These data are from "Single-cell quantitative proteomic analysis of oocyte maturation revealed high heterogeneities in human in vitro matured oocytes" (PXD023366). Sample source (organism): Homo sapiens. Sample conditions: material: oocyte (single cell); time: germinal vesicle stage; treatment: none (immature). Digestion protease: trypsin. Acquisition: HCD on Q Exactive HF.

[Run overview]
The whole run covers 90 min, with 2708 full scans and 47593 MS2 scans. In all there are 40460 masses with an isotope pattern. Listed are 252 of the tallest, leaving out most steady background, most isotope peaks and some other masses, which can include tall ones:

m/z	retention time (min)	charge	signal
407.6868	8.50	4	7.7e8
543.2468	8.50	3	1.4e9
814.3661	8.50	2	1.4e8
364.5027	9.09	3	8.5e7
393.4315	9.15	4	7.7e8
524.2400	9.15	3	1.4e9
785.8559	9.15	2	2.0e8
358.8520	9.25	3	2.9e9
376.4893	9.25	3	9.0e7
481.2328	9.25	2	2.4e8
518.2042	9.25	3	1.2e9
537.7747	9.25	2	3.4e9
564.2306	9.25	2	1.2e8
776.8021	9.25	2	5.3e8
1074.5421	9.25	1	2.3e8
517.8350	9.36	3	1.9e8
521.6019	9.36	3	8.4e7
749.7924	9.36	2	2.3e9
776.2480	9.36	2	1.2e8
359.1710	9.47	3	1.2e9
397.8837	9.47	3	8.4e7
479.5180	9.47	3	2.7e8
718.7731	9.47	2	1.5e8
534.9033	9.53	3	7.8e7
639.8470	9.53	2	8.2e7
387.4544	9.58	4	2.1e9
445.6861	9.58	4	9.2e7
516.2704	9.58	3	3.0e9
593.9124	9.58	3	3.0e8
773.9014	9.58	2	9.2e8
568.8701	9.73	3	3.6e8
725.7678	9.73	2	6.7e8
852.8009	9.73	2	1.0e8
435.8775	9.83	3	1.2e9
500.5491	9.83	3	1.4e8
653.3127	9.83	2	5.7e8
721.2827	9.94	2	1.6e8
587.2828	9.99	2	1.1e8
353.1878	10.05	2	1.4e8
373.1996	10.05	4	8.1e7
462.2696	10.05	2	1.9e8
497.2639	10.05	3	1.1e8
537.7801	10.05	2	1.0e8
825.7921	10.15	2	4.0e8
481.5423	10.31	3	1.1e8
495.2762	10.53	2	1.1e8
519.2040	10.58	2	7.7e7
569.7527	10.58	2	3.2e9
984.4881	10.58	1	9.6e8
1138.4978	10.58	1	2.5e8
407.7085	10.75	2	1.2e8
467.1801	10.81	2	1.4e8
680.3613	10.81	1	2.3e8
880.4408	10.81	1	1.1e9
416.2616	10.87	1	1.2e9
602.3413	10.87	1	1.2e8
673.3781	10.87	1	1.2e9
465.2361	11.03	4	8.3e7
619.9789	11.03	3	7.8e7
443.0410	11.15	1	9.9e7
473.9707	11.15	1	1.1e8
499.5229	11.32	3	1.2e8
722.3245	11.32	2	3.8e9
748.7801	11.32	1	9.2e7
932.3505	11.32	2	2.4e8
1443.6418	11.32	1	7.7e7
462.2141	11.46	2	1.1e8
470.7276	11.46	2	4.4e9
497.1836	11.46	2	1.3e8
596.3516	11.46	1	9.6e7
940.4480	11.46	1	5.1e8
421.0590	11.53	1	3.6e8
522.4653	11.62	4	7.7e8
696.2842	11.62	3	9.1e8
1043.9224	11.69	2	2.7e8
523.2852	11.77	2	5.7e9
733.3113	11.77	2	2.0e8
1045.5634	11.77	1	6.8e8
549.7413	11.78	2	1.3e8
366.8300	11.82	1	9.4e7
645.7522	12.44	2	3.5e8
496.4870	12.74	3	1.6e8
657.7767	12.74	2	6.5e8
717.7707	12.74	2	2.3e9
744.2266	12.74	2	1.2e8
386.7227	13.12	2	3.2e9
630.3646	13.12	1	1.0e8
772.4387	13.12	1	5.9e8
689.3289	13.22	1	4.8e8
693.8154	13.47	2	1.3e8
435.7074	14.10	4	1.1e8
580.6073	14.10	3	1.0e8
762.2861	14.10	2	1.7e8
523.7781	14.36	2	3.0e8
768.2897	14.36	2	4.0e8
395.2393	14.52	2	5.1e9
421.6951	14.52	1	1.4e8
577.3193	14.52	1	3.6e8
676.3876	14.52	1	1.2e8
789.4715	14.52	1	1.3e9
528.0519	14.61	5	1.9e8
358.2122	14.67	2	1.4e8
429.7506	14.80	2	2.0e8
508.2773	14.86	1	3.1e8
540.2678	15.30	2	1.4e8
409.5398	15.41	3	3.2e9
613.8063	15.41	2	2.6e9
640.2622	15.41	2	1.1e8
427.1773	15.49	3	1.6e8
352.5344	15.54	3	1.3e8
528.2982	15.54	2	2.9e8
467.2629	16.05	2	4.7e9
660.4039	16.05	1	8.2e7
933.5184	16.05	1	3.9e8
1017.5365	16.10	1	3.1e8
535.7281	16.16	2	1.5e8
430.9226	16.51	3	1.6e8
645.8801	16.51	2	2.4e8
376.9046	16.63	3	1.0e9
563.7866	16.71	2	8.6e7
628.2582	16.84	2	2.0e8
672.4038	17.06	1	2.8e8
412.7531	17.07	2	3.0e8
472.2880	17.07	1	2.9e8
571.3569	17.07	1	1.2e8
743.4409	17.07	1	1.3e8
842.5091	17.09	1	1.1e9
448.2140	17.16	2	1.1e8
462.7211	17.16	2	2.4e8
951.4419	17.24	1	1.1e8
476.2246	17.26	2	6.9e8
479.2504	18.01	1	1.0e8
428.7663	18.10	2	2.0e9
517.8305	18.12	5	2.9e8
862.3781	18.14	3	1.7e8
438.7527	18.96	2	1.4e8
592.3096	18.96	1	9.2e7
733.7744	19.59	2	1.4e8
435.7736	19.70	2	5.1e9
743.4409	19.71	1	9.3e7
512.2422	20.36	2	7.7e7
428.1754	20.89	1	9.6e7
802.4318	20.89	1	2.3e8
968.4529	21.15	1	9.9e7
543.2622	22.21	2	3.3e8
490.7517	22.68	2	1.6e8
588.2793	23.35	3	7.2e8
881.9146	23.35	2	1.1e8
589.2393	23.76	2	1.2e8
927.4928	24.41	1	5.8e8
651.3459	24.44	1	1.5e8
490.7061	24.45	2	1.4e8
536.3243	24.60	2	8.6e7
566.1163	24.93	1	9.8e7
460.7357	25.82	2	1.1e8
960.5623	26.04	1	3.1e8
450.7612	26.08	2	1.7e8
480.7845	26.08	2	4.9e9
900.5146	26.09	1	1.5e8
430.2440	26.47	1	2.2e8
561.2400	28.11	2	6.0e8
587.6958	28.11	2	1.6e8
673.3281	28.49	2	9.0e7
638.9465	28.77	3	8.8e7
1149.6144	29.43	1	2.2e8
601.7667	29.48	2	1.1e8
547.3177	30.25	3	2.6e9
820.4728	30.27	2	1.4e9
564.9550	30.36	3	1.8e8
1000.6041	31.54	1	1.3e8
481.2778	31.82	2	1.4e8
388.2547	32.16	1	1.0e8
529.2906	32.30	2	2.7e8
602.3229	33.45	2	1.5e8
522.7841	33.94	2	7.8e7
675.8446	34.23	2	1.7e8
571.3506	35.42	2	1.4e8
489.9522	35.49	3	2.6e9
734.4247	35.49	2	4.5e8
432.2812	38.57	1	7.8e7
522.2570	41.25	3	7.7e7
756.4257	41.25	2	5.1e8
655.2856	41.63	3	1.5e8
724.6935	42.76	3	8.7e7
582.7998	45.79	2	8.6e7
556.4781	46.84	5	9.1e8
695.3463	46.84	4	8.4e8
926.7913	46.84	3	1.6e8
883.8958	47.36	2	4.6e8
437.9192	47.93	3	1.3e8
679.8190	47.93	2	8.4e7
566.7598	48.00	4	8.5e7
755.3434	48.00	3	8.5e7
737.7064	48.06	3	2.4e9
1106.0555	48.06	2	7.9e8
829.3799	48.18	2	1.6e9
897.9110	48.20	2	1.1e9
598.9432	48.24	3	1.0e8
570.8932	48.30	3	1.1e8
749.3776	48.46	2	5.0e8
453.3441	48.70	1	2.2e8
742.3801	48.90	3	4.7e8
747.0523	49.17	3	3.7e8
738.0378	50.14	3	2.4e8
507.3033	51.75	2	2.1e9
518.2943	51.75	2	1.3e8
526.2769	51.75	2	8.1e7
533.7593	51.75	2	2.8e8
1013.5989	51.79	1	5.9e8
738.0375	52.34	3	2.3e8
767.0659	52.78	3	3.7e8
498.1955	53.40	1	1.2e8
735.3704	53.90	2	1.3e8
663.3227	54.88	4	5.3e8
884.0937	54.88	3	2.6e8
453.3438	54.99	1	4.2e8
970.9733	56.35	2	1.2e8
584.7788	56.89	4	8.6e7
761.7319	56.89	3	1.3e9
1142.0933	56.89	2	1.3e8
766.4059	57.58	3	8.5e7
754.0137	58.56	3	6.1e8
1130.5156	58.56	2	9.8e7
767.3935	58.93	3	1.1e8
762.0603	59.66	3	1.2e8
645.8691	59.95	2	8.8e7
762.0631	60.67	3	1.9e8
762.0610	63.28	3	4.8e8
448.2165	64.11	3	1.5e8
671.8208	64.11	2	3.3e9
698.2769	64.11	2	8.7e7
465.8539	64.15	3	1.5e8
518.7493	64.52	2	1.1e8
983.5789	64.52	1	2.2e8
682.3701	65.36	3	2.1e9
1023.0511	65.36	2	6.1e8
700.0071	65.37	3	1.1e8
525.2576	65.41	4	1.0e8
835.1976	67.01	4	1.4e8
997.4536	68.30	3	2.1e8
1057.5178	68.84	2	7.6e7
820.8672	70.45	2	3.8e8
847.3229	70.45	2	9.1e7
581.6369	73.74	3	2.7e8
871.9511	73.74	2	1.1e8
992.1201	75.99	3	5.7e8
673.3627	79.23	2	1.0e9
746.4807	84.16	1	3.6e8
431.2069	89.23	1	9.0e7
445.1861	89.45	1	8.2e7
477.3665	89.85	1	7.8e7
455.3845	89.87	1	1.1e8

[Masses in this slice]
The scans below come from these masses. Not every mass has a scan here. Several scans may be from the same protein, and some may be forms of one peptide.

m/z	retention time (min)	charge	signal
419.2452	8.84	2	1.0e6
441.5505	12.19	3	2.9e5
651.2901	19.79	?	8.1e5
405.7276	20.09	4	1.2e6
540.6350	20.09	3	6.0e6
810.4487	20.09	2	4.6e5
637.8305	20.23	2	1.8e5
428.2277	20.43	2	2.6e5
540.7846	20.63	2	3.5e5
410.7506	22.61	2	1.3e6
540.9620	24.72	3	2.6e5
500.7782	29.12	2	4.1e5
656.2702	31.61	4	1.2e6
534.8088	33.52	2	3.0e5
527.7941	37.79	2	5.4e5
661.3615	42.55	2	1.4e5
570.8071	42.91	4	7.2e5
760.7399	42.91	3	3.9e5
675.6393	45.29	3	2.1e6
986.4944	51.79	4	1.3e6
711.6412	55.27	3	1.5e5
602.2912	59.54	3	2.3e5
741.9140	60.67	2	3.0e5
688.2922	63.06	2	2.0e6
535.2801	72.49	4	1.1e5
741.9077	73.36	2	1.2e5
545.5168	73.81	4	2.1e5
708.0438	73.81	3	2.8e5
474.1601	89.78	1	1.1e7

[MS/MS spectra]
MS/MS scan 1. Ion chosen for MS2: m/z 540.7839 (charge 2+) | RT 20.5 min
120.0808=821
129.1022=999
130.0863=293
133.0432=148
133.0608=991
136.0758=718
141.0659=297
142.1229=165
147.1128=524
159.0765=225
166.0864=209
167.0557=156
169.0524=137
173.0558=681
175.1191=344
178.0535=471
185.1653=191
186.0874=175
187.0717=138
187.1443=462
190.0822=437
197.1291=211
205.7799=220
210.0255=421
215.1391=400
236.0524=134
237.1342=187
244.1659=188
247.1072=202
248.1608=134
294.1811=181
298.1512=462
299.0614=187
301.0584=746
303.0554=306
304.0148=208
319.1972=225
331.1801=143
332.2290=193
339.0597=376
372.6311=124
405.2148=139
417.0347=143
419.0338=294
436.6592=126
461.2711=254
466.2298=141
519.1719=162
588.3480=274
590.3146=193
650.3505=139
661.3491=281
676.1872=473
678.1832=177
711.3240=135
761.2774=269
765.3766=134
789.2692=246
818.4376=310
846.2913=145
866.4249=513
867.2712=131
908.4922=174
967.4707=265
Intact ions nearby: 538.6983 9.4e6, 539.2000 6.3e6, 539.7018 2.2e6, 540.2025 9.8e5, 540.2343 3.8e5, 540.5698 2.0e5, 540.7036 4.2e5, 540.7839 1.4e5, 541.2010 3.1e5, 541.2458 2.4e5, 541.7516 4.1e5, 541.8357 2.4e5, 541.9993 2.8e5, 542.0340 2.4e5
Sequence: LTTDVQEFK [99%]
Fragment ions: {"imm. F": 120.0808, "y1-18": 129.1022, "y1-17": 130.0863, "y1": 147.1128, "a2": 187.1443, "b2-18": 197.1291, "b2": 215.1391, "y2": 294.1811, "y3-18": 405.2148, "y5": 650.3505, "y6": 765.3766, "y7": 866.4249, "y8": 967.4707}

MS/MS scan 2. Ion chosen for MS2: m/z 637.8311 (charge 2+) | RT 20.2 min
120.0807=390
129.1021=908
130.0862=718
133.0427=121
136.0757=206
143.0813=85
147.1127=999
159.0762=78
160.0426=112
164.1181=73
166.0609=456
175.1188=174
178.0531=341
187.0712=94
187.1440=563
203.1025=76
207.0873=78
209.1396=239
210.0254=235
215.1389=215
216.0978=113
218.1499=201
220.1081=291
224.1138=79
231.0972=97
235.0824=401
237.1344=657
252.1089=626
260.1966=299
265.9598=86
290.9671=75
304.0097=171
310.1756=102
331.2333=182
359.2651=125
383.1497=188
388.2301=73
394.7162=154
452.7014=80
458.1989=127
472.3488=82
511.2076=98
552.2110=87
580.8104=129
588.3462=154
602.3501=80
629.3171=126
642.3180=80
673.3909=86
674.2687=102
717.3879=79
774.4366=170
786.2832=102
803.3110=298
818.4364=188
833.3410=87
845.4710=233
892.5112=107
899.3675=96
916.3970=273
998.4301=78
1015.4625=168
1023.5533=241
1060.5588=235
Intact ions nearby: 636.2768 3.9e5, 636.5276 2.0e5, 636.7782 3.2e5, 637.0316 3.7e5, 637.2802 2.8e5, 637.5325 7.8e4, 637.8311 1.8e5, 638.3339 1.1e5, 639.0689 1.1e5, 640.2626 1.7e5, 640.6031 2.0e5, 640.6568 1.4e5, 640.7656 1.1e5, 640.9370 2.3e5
Sequence: NHMQYEIVIK [99%]
Fragment ions: {"y1-18": 129.1021, "y1-17": 130.0862, "imm. Y": 136.0757, "y1": 147.1127, "a2": 224.1138, "b2-17": 235.0824, "b2": 252.1089, "y2": 260.1966, "y3": 359.2651, "b3": 383.1497, "y4": 472.3488, "b4": 511.2076, "internal MQYE": 552.2110, "y9^2+": 580.8104, "prec-17^2+": 629.3171, "b5": 674.2687, "b6-17": 786.2832, "b6": 803.3110, "y7": 892.5112, "b7-17": 899.3675, "b7": 916.3970, "b8-17": 998.4301, "b8": 1015.4625, "y8": 1023.5533}

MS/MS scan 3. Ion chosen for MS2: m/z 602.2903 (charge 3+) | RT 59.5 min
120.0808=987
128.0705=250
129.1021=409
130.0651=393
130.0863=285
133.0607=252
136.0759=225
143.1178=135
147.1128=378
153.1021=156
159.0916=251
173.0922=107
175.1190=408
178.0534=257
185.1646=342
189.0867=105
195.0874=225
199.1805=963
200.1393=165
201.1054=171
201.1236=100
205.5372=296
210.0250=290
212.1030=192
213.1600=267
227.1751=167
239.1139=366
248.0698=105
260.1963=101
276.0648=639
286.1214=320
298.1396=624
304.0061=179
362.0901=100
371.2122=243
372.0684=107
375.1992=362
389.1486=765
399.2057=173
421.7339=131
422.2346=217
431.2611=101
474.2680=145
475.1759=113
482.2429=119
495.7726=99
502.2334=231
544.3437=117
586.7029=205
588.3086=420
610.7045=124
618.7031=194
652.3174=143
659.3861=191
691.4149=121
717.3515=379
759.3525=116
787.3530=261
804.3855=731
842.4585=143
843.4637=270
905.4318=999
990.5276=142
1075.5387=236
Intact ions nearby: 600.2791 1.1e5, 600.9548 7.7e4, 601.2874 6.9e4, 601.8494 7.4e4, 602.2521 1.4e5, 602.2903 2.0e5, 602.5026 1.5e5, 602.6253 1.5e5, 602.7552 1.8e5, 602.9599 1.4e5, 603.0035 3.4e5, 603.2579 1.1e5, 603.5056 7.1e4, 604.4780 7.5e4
Sequence: DC(cam)LIPMGITSENVAER [99%]
Fragment ions: {"y1": 175.1190, "a2": 248.0698, "b2": 276.0648, "internal PMG": 286.1214, "y3": 375.1992, "b3": 389.1486, "internal IPMG": 399.2057, "y4": 474.2680, "b4": 502.2334, "y5": 588.3086, "y12^2+": 652.3174, "y6": 717.3515, "a7": 759.3525, "b7": 787.3530, "y7": 804.3855, "y8": 905.4318, "y10": 1075.5387}

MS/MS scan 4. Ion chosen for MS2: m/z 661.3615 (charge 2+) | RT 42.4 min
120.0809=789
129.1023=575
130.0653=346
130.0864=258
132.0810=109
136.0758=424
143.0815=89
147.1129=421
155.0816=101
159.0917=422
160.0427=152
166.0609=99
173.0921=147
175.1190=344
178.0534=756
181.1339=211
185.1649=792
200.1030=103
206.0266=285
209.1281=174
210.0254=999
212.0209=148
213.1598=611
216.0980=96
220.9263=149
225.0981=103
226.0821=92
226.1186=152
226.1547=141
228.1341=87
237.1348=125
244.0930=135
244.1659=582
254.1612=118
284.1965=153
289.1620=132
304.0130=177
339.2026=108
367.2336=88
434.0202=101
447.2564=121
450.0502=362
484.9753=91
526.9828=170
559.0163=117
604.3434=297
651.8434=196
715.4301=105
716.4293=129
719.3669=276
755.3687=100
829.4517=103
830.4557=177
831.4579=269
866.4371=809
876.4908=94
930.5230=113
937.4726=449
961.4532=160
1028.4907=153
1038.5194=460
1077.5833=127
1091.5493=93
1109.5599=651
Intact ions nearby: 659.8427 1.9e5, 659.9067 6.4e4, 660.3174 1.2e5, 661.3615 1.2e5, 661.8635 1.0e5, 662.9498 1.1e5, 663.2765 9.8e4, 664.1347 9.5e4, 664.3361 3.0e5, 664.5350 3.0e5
Sequence: VLATAFDTTLGGR [99%]
Fragment ions: {"imm. F": 120.0809, "y1": 175.1190, "a2": 185.1649, "b2": 213.1598, "internal LGG": 228.1341, "b3": 284.1965, "y3": 289.1620, "b4-18": 367.2336, "y6": 604.3434, "y7": 719.3669, "y8": 866.4371, "y9": 937.4726, "y10": 1038.5194, "y11-18": 1091.5493, "y11": 1109.5599}

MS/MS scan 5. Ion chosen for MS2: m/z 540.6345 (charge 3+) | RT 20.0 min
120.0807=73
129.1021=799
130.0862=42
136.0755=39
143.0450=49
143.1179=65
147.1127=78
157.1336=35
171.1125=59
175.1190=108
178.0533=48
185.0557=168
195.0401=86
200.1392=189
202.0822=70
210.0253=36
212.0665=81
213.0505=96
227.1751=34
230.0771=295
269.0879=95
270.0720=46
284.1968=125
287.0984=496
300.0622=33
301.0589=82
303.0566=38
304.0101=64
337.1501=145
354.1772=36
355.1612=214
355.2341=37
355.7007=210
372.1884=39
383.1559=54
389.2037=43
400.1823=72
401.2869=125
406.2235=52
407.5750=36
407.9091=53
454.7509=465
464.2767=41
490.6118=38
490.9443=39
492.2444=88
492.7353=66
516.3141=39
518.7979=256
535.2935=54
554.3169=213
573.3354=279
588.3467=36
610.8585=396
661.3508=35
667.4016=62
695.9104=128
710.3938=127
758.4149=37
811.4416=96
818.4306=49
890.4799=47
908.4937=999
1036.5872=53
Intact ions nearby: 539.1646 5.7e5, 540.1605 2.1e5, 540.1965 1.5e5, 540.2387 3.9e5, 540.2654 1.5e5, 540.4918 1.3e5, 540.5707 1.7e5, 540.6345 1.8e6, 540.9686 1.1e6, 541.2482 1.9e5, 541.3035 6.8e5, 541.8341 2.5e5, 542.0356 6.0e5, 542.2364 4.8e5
Sequence: DNGLLAKPTHGDIIR [99%]
Fragment ions: {"internal GL-28": 143.1179, "internal GL": 171.1125, "y1": 175.1190, "internal AK": 200.1392, "a2": 202.0822, "b2-18": 212.0665, "b2-17": 213.0505, "internal LL": 227.1751, "b2": 230.0771, "b3-18": 269.0879, "b3-17": 270.0720, "internal GLL": 284.1968, "b3": 287.0984, "internal GLLA": 355.2341, "y6^2+": 355.7007, "a4": 372.1884, "b4-17": 383.1559, "b4": 400.1823, "y3": 401.2869, "y7^2+": 406.2235, "y8^2+": 454.7509, "y13^3+": 464.2767, "y4": 516.3141, "y9^2+": 518.7979, "y10^2+": 554.3169, "y5": 573.3354, "y11^2+": 610.8585, "y12^2+": 667.4016, "y13^2+": 695.9104, "y6": 710.3938, "y7": 811.4416, "y8-18": 890.4799, "y8": 908.4937, "y9": 1036.5872}

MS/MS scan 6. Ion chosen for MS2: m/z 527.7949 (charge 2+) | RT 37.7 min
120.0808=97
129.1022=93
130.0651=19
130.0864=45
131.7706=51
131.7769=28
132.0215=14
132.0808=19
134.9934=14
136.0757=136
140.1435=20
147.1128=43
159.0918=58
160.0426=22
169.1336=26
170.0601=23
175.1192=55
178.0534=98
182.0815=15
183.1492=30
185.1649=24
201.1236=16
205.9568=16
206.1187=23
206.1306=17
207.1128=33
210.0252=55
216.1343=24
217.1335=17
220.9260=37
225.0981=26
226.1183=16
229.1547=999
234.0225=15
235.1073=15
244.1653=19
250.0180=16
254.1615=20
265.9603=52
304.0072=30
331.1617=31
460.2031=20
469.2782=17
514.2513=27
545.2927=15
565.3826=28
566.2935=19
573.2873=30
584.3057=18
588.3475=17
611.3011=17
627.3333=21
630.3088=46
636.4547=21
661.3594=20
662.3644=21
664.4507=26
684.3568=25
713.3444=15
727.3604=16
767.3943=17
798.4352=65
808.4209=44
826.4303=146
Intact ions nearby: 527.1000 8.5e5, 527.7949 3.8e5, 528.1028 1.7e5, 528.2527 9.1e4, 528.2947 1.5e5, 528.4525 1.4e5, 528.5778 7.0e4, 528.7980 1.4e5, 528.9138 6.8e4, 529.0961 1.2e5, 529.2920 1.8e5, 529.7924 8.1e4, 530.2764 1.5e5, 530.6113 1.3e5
Sequence: SKDELGPVPL [99%]
Fragment ions: {"b2": 216.1343, "y2": 229.1547, "b3": 331.1617, "b4": 460.2031, "a5": 545.2927, "b5": 573.2873, "b6": 630.3088, "b7": 727.3604, "a8": 798.4352, "b8-18": 808.4209, "b8": 826.4303}

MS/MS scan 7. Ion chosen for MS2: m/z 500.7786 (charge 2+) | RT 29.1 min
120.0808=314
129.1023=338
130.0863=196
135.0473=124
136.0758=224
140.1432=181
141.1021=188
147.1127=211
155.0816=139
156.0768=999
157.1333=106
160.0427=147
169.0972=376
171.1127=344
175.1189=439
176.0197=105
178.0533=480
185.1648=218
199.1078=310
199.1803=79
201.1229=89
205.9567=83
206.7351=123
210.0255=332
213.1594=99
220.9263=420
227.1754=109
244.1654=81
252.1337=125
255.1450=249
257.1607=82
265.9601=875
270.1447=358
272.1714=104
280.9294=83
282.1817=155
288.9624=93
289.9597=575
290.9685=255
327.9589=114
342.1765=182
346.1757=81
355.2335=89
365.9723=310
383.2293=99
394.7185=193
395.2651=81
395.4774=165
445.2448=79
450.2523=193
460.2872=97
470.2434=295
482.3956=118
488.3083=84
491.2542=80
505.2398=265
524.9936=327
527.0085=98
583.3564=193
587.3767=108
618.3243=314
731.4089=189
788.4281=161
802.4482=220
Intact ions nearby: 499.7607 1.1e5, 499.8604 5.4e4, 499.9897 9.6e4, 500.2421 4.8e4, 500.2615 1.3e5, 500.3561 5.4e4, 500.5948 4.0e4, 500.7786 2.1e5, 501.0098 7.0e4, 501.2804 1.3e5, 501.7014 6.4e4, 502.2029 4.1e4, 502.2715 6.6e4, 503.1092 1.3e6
Sequence: TPAIIYSVH [99%]
Fragment ions: {"imm. Y": 136.0758, "y1": 156.0768, "a2": 171.1127, "b2": 199.1078, "b3-18": 252.1337, "y2": 255.1450, "b3": 270.1447, "internal PAI": 282.1817, "y3": 342.1765, "a4": 355.2335, "b4": 383.2293, "internal PAII": 395.2651, "y8^2+": 450.2523, "y4": 505.2398, "y5": 618.3243, "y6": 731.4089, "y7": 802.4482}

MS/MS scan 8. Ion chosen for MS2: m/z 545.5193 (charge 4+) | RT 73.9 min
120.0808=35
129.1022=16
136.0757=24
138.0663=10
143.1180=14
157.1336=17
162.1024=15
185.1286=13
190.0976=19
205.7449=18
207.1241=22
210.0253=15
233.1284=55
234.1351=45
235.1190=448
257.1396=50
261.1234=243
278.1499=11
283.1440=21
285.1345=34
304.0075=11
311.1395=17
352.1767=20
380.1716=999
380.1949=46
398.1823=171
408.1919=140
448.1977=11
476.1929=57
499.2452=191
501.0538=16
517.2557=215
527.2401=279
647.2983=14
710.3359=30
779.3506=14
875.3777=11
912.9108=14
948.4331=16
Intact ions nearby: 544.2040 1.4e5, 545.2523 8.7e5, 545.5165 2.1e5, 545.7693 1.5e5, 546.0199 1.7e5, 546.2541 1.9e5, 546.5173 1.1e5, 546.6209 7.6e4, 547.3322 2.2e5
Sequence: VAIAALEVLEEENLAENADK plus a potassium ion in place of a proton (+37.956 Da), site not determined [40%]
Fragment ions: {"y1-18": 129.1022, "a2": 143.1180, "y6": 647.2983, "y16^2+": 912.9108, "y17^2+": 948.4331}

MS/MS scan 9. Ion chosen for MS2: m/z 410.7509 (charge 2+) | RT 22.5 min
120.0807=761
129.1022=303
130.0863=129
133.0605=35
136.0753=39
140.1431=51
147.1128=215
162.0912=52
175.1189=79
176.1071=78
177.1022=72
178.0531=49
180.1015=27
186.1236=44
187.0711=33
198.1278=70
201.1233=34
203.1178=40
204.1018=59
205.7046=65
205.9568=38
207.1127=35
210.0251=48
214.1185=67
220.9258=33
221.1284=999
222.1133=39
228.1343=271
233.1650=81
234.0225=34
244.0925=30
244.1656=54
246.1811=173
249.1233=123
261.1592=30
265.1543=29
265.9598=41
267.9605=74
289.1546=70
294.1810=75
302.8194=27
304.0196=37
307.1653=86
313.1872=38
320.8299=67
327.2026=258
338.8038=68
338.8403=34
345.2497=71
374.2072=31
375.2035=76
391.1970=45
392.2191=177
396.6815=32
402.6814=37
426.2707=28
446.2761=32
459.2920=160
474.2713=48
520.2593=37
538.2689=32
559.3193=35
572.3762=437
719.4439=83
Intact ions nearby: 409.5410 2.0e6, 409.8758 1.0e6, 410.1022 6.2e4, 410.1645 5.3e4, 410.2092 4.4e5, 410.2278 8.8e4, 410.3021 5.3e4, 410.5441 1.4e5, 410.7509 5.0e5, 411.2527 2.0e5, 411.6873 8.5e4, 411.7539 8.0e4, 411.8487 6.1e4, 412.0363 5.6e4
Sequence: TFINVVK [99%]
Fragment ions: {"imm. F": 120.0807, "y1-18": 129.1022, "y1-17": 130.0863, "y1": 147.1128, "internal NV-28": 186.1236, "internal NV": 214.1185, "a2": 221.1284, "internal IN": 228.1343, "internal FI-28": 233.1650, "y2": 246.1811, "b2": 249.1233, "internal FI": 261.1592, "internal NVV": 313.1872, "internal INV": 327.2026, "y3": 345.2497, "internal FIN": 375.2035, "internal INVV": 426.2707, "y4": 459.2920, "internal FINV": 474.2713, "y5": 572.3762, "y6": 719.4439}

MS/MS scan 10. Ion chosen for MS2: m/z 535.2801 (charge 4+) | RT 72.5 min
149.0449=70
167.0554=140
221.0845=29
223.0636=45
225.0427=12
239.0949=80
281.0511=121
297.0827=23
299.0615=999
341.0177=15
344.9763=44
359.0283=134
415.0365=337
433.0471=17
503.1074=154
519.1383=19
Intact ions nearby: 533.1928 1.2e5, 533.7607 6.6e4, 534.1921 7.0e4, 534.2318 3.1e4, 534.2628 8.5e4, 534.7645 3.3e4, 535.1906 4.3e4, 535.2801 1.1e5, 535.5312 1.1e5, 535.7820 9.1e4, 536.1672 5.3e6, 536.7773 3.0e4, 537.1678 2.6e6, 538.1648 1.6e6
Sequence: none found

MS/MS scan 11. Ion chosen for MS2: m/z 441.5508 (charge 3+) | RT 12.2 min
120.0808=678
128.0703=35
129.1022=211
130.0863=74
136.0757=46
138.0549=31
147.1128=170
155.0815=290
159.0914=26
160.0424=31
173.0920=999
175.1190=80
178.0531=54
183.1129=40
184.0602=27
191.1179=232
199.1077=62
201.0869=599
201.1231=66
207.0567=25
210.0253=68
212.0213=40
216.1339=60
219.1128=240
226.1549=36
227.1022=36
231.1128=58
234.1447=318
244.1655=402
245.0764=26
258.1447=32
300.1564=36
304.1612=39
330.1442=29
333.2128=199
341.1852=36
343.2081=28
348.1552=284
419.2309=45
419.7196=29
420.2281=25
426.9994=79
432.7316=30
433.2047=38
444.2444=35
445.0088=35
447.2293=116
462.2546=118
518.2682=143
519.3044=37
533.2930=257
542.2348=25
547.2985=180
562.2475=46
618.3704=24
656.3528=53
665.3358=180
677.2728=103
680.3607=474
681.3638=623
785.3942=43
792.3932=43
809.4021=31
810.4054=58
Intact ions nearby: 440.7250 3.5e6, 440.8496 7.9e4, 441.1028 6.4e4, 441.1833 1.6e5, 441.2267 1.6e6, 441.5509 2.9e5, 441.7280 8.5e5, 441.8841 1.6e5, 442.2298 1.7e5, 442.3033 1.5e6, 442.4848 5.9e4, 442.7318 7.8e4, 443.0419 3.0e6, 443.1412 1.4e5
Sequence: RVSFGVDEEER [85%]
Fragment ions: {"b2-17^2+": 120.0808, "y1": 175.1190, "y2": 304.1612, "b3": 343.2081, "y3": 433.2047, "a5": 519.3044, "b5": 547.2985, "y4": 562.2475, "y5": 677.2728}

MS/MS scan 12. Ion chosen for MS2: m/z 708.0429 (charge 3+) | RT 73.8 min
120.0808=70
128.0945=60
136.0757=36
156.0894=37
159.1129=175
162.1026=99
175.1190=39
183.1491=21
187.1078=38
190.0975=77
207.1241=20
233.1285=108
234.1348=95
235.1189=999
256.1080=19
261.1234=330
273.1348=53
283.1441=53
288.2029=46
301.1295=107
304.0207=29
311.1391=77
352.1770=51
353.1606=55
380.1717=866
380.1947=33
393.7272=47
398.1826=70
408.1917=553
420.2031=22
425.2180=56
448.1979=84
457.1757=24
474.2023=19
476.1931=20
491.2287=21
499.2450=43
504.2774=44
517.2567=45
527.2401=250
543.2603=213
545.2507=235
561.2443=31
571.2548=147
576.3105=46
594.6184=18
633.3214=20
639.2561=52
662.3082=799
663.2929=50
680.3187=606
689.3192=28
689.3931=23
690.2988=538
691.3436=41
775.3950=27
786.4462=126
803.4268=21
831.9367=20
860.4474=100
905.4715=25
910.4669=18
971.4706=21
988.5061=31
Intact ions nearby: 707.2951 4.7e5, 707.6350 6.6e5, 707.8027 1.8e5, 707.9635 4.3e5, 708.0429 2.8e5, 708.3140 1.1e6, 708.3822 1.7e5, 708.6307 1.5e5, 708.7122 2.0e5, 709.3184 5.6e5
Sequence: IAQFLSDIPETVPLSTVNR + a sodium ion in place of a proton (+21.982 Da) (site open) [40%]
Fragment ions: {"imm. F": 120.0808, "y1": 175.1190, "y7^2+": 393.7272, "y5": 576.3105, "y6": 689.3931, "y14^2+": 775.3950, "y7": 786.4462, "y15^2+": 831.9367, "y16^2+": 905.4715, "b8": 910.4669}

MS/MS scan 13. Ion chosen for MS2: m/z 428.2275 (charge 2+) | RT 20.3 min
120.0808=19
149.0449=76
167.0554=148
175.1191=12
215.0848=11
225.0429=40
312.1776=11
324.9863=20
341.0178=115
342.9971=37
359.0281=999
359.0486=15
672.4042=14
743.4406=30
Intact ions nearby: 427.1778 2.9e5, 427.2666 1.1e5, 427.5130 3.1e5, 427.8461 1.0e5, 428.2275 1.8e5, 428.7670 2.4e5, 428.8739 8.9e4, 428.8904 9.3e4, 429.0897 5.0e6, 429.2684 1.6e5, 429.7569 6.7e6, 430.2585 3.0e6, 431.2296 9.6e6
Sequence: (pyro)-QFLTAHR [90%]
Fragment ions: {"imm. F": 120.0808, "y1": 175.1191, "y2": 312.1776}

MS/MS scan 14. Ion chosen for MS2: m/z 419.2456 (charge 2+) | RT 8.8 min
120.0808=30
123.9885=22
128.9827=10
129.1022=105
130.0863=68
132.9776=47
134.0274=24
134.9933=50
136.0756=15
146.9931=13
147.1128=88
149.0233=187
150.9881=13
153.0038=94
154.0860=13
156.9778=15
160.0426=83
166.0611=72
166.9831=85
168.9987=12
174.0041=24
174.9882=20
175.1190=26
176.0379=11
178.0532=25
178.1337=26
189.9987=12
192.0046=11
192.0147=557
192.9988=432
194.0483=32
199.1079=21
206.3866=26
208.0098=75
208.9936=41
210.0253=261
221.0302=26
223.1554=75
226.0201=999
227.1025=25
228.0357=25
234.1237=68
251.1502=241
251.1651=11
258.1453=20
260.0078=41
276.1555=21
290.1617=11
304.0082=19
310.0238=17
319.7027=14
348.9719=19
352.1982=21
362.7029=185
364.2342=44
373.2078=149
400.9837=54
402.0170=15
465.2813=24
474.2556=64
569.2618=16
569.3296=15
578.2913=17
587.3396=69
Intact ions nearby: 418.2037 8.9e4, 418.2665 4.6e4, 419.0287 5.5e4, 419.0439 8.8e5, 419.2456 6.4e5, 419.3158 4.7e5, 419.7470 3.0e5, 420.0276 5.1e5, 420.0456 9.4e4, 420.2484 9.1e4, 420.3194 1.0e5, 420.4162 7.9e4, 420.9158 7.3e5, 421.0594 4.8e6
Sequence: LHITPEK [99%]
Fragment ions: {"y1-18": 129.1022, "y1-17": 130.0863, "y1": 147.1128, "a2": 223.1554, "b2": 251.1502, "y2-18": 258.1453, "y2": 276.1555, "internal HIT": 352.1982, "y6^2+": 362.7029, "b3": 364.2342, "y3": 373.2078, "b4": 465.2813, "y4": 474.2556, "y5-18": 569.3296, "y5": 587.3396}

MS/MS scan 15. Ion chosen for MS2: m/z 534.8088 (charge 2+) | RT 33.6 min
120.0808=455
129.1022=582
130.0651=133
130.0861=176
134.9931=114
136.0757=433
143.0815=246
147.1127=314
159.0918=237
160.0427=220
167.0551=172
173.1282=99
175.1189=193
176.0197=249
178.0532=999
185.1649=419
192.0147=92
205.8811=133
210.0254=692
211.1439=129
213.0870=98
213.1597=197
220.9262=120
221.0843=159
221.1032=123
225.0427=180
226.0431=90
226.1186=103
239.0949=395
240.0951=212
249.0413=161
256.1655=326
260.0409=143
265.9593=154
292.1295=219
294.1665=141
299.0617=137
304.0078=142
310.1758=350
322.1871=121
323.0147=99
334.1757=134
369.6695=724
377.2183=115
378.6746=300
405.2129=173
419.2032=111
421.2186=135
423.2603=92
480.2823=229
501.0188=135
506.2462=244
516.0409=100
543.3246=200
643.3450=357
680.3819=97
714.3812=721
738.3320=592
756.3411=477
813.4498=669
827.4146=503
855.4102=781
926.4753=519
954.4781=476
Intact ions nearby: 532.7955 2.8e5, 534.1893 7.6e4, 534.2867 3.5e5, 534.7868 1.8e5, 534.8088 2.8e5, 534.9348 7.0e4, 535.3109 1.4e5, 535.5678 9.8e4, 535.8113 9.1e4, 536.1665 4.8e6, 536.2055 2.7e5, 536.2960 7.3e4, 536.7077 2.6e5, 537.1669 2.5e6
Sequence: AVALAYGIYK [99%]
Fragment ions: {"y1-18": 129.1022, "y1-17": 130.0861, "imm. Y": 136.0757, "y1": 147.1127, "y2": 310.1758, "y3": 423.2603, "y4": 480.2823, "y5": 643.3450, "y6": 714.3812}

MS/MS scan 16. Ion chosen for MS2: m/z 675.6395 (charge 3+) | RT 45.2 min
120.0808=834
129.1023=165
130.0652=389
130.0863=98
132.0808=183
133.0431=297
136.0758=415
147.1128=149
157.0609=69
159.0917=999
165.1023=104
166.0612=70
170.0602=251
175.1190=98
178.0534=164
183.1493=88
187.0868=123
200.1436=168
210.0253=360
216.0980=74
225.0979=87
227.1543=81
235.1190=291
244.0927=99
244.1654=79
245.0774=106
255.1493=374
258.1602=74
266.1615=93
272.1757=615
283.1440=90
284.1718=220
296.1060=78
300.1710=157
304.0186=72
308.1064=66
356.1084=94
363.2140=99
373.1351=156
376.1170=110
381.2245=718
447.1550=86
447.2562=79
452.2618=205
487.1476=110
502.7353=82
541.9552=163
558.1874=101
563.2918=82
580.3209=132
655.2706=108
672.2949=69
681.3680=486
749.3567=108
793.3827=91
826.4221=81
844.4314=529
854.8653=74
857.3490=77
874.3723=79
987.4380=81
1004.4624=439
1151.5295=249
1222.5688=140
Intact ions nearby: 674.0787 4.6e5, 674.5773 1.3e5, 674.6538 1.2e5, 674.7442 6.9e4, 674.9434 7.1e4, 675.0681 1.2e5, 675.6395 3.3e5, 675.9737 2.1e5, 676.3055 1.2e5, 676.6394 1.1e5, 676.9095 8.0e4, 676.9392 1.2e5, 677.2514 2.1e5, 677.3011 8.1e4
Sequence: WLQDEMAFC(cam)YTQAPHK [99%]
Fragment ions: {"imm. F": 120.0808, "y1-18": 129.1023, "y1-17": 130.0863, "imm. C(cam)": 133.0431, "imm. Y": 136.0758, "y1": 147.1128, "imm. W": 159.0917, "internal QD-28": 216.0980, "internal PH": 235.1190, "internal QD": 244.0927, "internal DE": 245.0774, "y2-18": 266.1615, "a2": 272.1757, "y2": 284.1718, "b2": 300.1710, "internal FC(cam)": 308.1064, "y3-18": 363.2140, "internal QDE": 373.1351, "internal DEM": 376.1170, "y3": 381.2245, "internal DEMA": 447.1550, "y4": 452.2618, "y8^2+": 502.7353, "y5-17": 563.2918, "y5": 580.3209, "b5-17": 655.2706, "b5": 672.2949, "y6": 681.3680, "y7-18": 826.4221, "y7": 844.4314, "y14-17^2+": 854.8653, "b7-17": 857.3490, "b7": 874.3723, "y8-17": 987.4380, "y8": 1004.4624, "y9": 1151.5295, "y10": 1222.5688}

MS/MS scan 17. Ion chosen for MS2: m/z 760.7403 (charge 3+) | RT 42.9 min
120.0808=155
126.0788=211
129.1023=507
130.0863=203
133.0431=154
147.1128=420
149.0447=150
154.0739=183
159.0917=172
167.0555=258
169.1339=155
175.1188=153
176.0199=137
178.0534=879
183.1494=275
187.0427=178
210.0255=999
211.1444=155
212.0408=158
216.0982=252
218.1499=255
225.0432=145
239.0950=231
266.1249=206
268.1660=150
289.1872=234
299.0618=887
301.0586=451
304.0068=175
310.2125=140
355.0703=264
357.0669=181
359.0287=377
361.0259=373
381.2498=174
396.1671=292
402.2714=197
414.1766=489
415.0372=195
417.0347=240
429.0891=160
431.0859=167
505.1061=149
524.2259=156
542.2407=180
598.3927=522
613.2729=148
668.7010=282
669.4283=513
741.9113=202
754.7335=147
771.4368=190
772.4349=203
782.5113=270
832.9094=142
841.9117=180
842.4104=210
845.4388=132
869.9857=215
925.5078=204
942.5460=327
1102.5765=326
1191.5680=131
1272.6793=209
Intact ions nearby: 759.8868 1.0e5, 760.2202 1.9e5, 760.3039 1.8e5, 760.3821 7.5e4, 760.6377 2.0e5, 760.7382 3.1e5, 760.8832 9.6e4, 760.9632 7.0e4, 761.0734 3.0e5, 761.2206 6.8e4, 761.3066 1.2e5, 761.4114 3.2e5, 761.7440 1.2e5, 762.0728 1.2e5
Sequence: EFHQAGKPIGLC(cam)C(cam)IAPVLAAK [99%]
Fragment ions: {"imm. F": 120.0808, "y1-18": 129.1023, "y1-17": 130.0863, "imm. C(cam)": 133.0431, "y1": 147.1128, "y2": 218.1499, "internal PIG": 268.1660, "y3": 289.1872, "internal PVL": 310.2125, "internal PIGL": 381.2498, "b3-18": 396.1671, "y4": 402.2714, "b3": 414.1766, "b4-18": 524.2259, "b4": 542.2407, "y6": 598.3927, "b5": 613.2729, "y19^3+": 668.7010, "y7": 669.4283, "y14^2+": 741.9113, "prec-18^3+": 754.7335, "y8": 782.5113, "b15-18^2+": 832.9094, "b15^2+": 841.9117, "b15^2+ M+1": 842.4104, "y17^2+": 869.9857, "y9": 942.5460, "y10": 1102.5765, "y12": 1272.6793}

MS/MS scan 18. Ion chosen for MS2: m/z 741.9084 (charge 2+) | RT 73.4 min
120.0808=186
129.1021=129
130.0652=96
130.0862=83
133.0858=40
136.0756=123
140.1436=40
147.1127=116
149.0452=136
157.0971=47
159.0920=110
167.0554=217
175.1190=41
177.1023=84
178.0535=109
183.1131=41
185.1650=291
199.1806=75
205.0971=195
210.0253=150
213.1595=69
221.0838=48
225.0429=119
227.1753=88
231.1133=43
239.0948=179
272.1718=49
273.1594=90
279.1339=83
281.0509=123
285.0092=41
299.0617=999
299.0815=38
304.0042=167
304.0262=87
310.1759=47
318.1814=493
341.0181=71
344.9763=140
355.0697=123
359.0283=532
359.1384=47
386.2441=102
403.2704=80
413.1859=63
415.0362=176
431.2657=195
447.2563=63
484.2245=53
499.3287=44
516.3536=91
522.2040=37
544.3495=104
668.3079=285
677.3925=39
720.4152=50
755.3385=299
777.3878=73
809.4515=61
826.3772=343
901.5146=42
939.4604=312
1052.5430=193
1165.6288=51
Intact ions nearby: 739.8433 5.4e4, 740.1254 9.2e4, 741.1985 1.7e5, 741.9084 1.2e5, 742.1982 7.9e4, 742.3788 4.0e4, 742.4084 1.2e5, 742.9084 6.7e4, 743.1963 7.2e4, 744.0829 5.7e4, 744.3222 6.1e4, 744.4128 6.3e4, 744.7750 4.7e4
Sequence: GFLLLLASPSACYK [99%]
Fragment ions: {"imm. F": 120.0808, "y1-18": 129.1021, "y1-17": 130.0862, "imm. Y": 136.0756, "y1": 147.1127, "a2": 177.1023, "b2": 205.0971, "y2": 310.1759, "b3": 318.1814, "internal PSAC": 359.1384, "a4": 403.2704, "y3": 413.1859, "b4": 431.2657, "y4": 484.2245, "a5": 516.3536, "internal PSACY": 522.2040, "b5": 544.3495, "y6": 668.3079, "y7": 755.3385, "y8": 826.3772, "y9": 939.4604, "y10": 1052.5430, "y11": 1165.6288}

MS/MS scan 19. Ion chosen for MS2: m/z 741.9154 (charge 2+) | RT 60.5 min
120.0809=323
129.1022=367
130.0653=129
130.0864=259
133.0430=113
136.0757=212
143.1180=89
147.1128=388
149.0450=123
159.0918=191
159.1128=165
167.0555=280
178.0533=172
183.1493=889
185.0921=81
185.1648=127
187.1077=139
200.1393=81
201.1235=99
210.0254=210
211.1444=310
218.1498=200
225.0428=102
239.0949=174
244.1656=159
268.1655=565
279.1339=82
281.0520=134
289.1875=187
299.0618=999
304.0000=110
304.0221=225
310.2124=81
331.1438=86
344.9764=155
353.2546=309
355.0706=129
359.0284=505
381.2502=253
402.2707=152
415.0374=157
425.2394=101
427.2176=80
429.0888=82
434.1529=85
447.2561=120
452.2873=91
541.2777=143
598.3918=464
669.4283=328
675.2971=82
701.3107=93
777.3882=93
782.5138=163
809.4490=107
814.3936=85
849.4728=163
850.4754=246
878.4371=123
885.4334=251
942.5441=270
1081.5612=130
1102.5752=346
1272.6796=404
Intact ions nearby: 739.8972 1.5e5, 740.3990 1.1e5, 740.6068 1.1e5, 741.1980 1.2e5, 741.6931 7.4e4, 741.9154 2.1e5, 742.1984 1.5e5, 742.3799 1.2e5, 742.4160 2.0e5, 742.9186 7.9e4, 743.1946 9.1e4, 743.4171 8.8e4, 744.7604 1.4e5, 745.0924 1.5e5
Relative to scan 17, this peptide measures about 797.38 Da lighter. The peaks in common include scan 17's y3, y4, y6, y7, y8, y9, y10 and y12.
Sequence: PIGLC(cam)C(cam)IAPVLAAK [99%]
Fragment ions: {"y1-18": 129.1022, "y1-17": 130.0864, "imm. C(cam)": 133.0430, "y1": 147.1128, "a2": 183.1493, "y2-18": 200.1393, "y2-17": 201.1235, "b2": 211.1444, "y2": 218.1498, "b3": 268.1655, "y3": 289.1875, "internal PVL": 310.2124, "internal GLC(cam)": 331.1438, "a4": 353.2546, "b4": 381.2502, "y4": 402.2707, "internal LC(cam)C(cam)": 434.1529, "internal PVLAA": 452.2873, "b5": 541.2777, "y6": 598.3918, "y7": 669.4283, "b6": 701.3107, "y8": 782.5138, "b7": 814.3936, "b8": 885.4334, "y9": 942.5441, "b10": 1081.5612, "y10": 1102.5752, "y12": 1272.6796}

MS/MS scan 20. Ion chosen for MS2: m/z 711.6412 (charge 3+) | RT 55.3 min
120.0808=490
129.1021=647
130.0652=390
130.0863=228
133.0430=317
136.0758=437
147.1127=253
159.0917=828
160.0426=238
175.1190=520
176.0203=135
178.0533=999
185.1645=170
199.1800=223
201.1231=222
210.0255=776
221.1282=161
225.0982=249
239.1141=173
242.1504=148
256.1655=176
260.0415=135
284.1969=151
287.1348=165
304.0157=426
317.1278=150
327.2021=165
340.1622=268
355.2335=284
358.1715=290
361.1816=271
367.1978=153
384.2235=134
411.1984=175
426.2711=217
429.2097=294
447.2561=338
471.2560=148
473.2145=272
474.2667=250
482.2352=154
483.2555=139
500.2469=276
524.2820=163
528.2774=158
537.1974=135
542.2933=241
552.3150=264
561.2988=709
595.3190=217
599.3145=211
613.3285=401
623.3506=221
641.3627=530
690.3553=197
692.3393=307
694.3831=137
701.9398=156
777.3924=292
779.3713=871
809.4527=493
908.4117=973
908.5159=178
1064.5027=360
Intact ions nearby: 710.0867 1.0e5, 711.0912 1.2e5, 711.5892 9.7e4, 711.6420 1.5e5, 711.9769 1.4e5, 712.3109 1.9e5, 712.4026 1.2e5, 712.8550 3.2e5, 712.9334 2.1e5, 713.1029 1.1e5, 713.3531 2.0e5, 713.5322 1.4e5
Sequence: NGSYDIGMAC(cam)GVESMSLADR [90%]
Fragment ions: {"imm. C(cam)": 133.0430, "imm. Y": 136.0758, "y1": 175.1190, "internal C(cam)GV": 317.1278, "y3": 361.1816, "y4": 474.2667, "b5": 537.1974, "y5": 561.2988, "y6": 692.3393, "y7": 779.3713, "y8": 908.4117, "y10": 1064.5027}

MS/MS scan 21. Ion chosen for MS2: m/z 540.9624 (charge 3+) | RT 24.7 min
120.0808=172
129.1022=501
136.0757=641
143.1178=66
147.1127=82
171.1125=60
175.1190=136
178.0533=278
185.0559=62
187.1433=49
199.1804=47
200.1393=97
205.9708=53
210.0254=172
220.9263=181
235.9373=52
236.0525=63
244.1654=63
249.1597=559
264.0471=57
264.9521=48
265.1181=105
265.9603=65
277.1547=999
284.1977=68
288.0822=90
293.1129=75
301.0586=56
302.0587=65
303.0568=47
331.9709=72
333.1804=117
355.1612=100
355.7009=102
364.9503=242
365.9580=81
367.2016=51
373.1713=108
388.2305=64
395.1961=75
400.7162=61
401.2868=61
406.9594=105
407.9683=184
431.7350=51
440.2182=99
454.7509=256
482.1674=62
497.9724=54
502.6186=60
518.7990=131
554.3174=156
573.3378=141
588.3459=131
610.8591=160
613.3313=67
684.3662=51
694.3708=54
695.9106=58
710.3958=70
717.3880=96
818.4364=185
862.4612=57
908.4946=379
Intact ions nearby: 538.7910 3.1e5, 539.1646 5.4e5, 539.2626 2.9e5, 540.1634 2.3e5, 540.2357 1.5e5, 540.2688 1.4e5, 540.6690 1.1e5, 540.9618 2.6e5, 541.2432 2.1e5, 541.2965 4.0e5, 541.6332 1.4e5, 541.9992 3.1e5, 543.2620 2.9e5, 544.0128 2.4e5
Compared with scan 5, this peptide measures about 0.98 Da heavier. The peaks in common include scan 5's y6, y6^2+, y8, y8^2+, y9^2+, y10^2+, y11^2+ and y13^2+. Moved by the same mass: that scan's b3 to 288.0822.
Sequence: DN(deam)GLLAKPTHGDIIR [98%]
Fragment ions: {"y1": 175.1190, "b3": 288.0822, "y6^2+": 355.7009, "y3": 401.2868, "y8^2+": 454.7509, "y14^3+": 502.6186, "y9^2+": 518.7990, "y10^2+": 554.3174, "y5": 573.3378, "y11^2+": 610.8591, "y13^2+": 695.9106, "y6": 710.3958, "y8": 908.4946}

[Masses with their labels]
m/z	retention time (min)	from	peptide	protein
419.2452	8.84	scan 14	LHITPEK	SACM1L
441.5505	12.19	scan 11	RVSFGVDEEER	CHCHD6
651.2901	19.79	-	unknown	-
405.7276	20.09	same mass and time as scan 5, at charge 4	DNGLLAKPTHGDIIR	OAT
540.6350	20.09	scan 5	DNGLLAKPTHGDIIR	OAT
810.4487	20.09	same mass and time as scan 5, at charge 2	DNGLLAKPTHGDIIR	OAT
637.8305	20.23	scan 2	NHMQYEIVIK	ITIH1
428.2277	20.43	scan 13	(pyro)-QFLTAHR	PPOX
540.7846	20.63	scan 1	LTTDVQEFK	ABCB8
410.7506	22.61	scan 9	TFINVVK	SLC25A15
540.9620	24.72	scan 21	DN(deam)GLLAKPTHGDIIR	OAT
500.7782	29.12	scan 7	TPAIIYSVH	TMEM97
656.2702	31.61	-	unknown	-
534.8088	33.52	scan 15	AVALAYGIYK	HSPA4 (or a close relative)
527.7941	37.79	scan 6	SKDELGPVPL	SLC25A15
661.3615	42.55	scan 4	VLATAFDTTLGGR	HSPA4
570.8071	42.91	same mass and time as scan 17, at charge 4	EFHQAGKPIGLC(cam)C(cam)IAPVLAAK	GATD3
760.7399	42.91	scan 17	EFHQAGKPIGLC(cam)C(cam)IAPVLAAK	GATD3
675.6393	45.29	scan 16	WLQDEMAFC(cam)YTQAPHK	PADI6
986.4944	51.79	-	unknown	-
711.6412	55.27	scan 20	NGSYDIGMAC(cam)GVESMSLADR	ACAA1
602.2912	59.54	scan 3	DC(cam)LIPMGITSENVAER	ACAA1
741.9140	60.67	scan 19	PIGLC(cam)C(cam)IAPVLAAK	GATD3
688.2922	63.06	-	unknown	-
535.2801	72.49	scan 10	unknown	-
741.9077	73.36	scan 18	GFLLLLASPSACYK	PADI6
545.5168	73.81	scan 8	VAIAALEVLEEENLAENADK + a potassium ion in place of a proton (+37.956 Da) (site open) (only a guess)	OAT, if the peptide is right
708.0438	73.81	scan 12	IAQFLSDIPETVPLSTVNR and a sodium ion in place of a proton (+21.982 Da), position not fixed by the fragments (only a guess)	ACAA1, if the peptide is right
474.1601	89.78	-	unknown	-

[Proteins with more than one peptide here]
- Scans 3 and 20: 2 peptides of 3-ketoacyl-CoA thiolase, peroxisomal (ACAA1, P09110). These scans cover residues 139-158 and 176-191 of its 424 residues. Scan 12 may belong here too.
- Scans 4 and 15: 2 peptides of Heat shock 70 kDa protein 4 (HSPA4, P34932). These scans cover residues 176-185 and 222-234 of its 840 residues. 1 of the peptides could also come from a close relative.
- Scans 6 and 9: 2 peptides of Mitochondrial ornithine transporter 1 (SLC25A15, Q9Y619). These scans cover residues 203-212 and 252-258 of its 301 residues.
- Scans 16 and 18: 2 peptides of Inactive protein-arginine deiminase type-6 (PADI6, Q6TGC4). These scans cover residues 356-371 and 499-512 of its 694 residues.
- Scans 17 and 19: 2 peptides of Glutamine amidotransferase-like class 1 domain-containing protein 3, mitochondrial (GATD3, P0DPI2). These scans cover residues 165-185 of its 268 residues.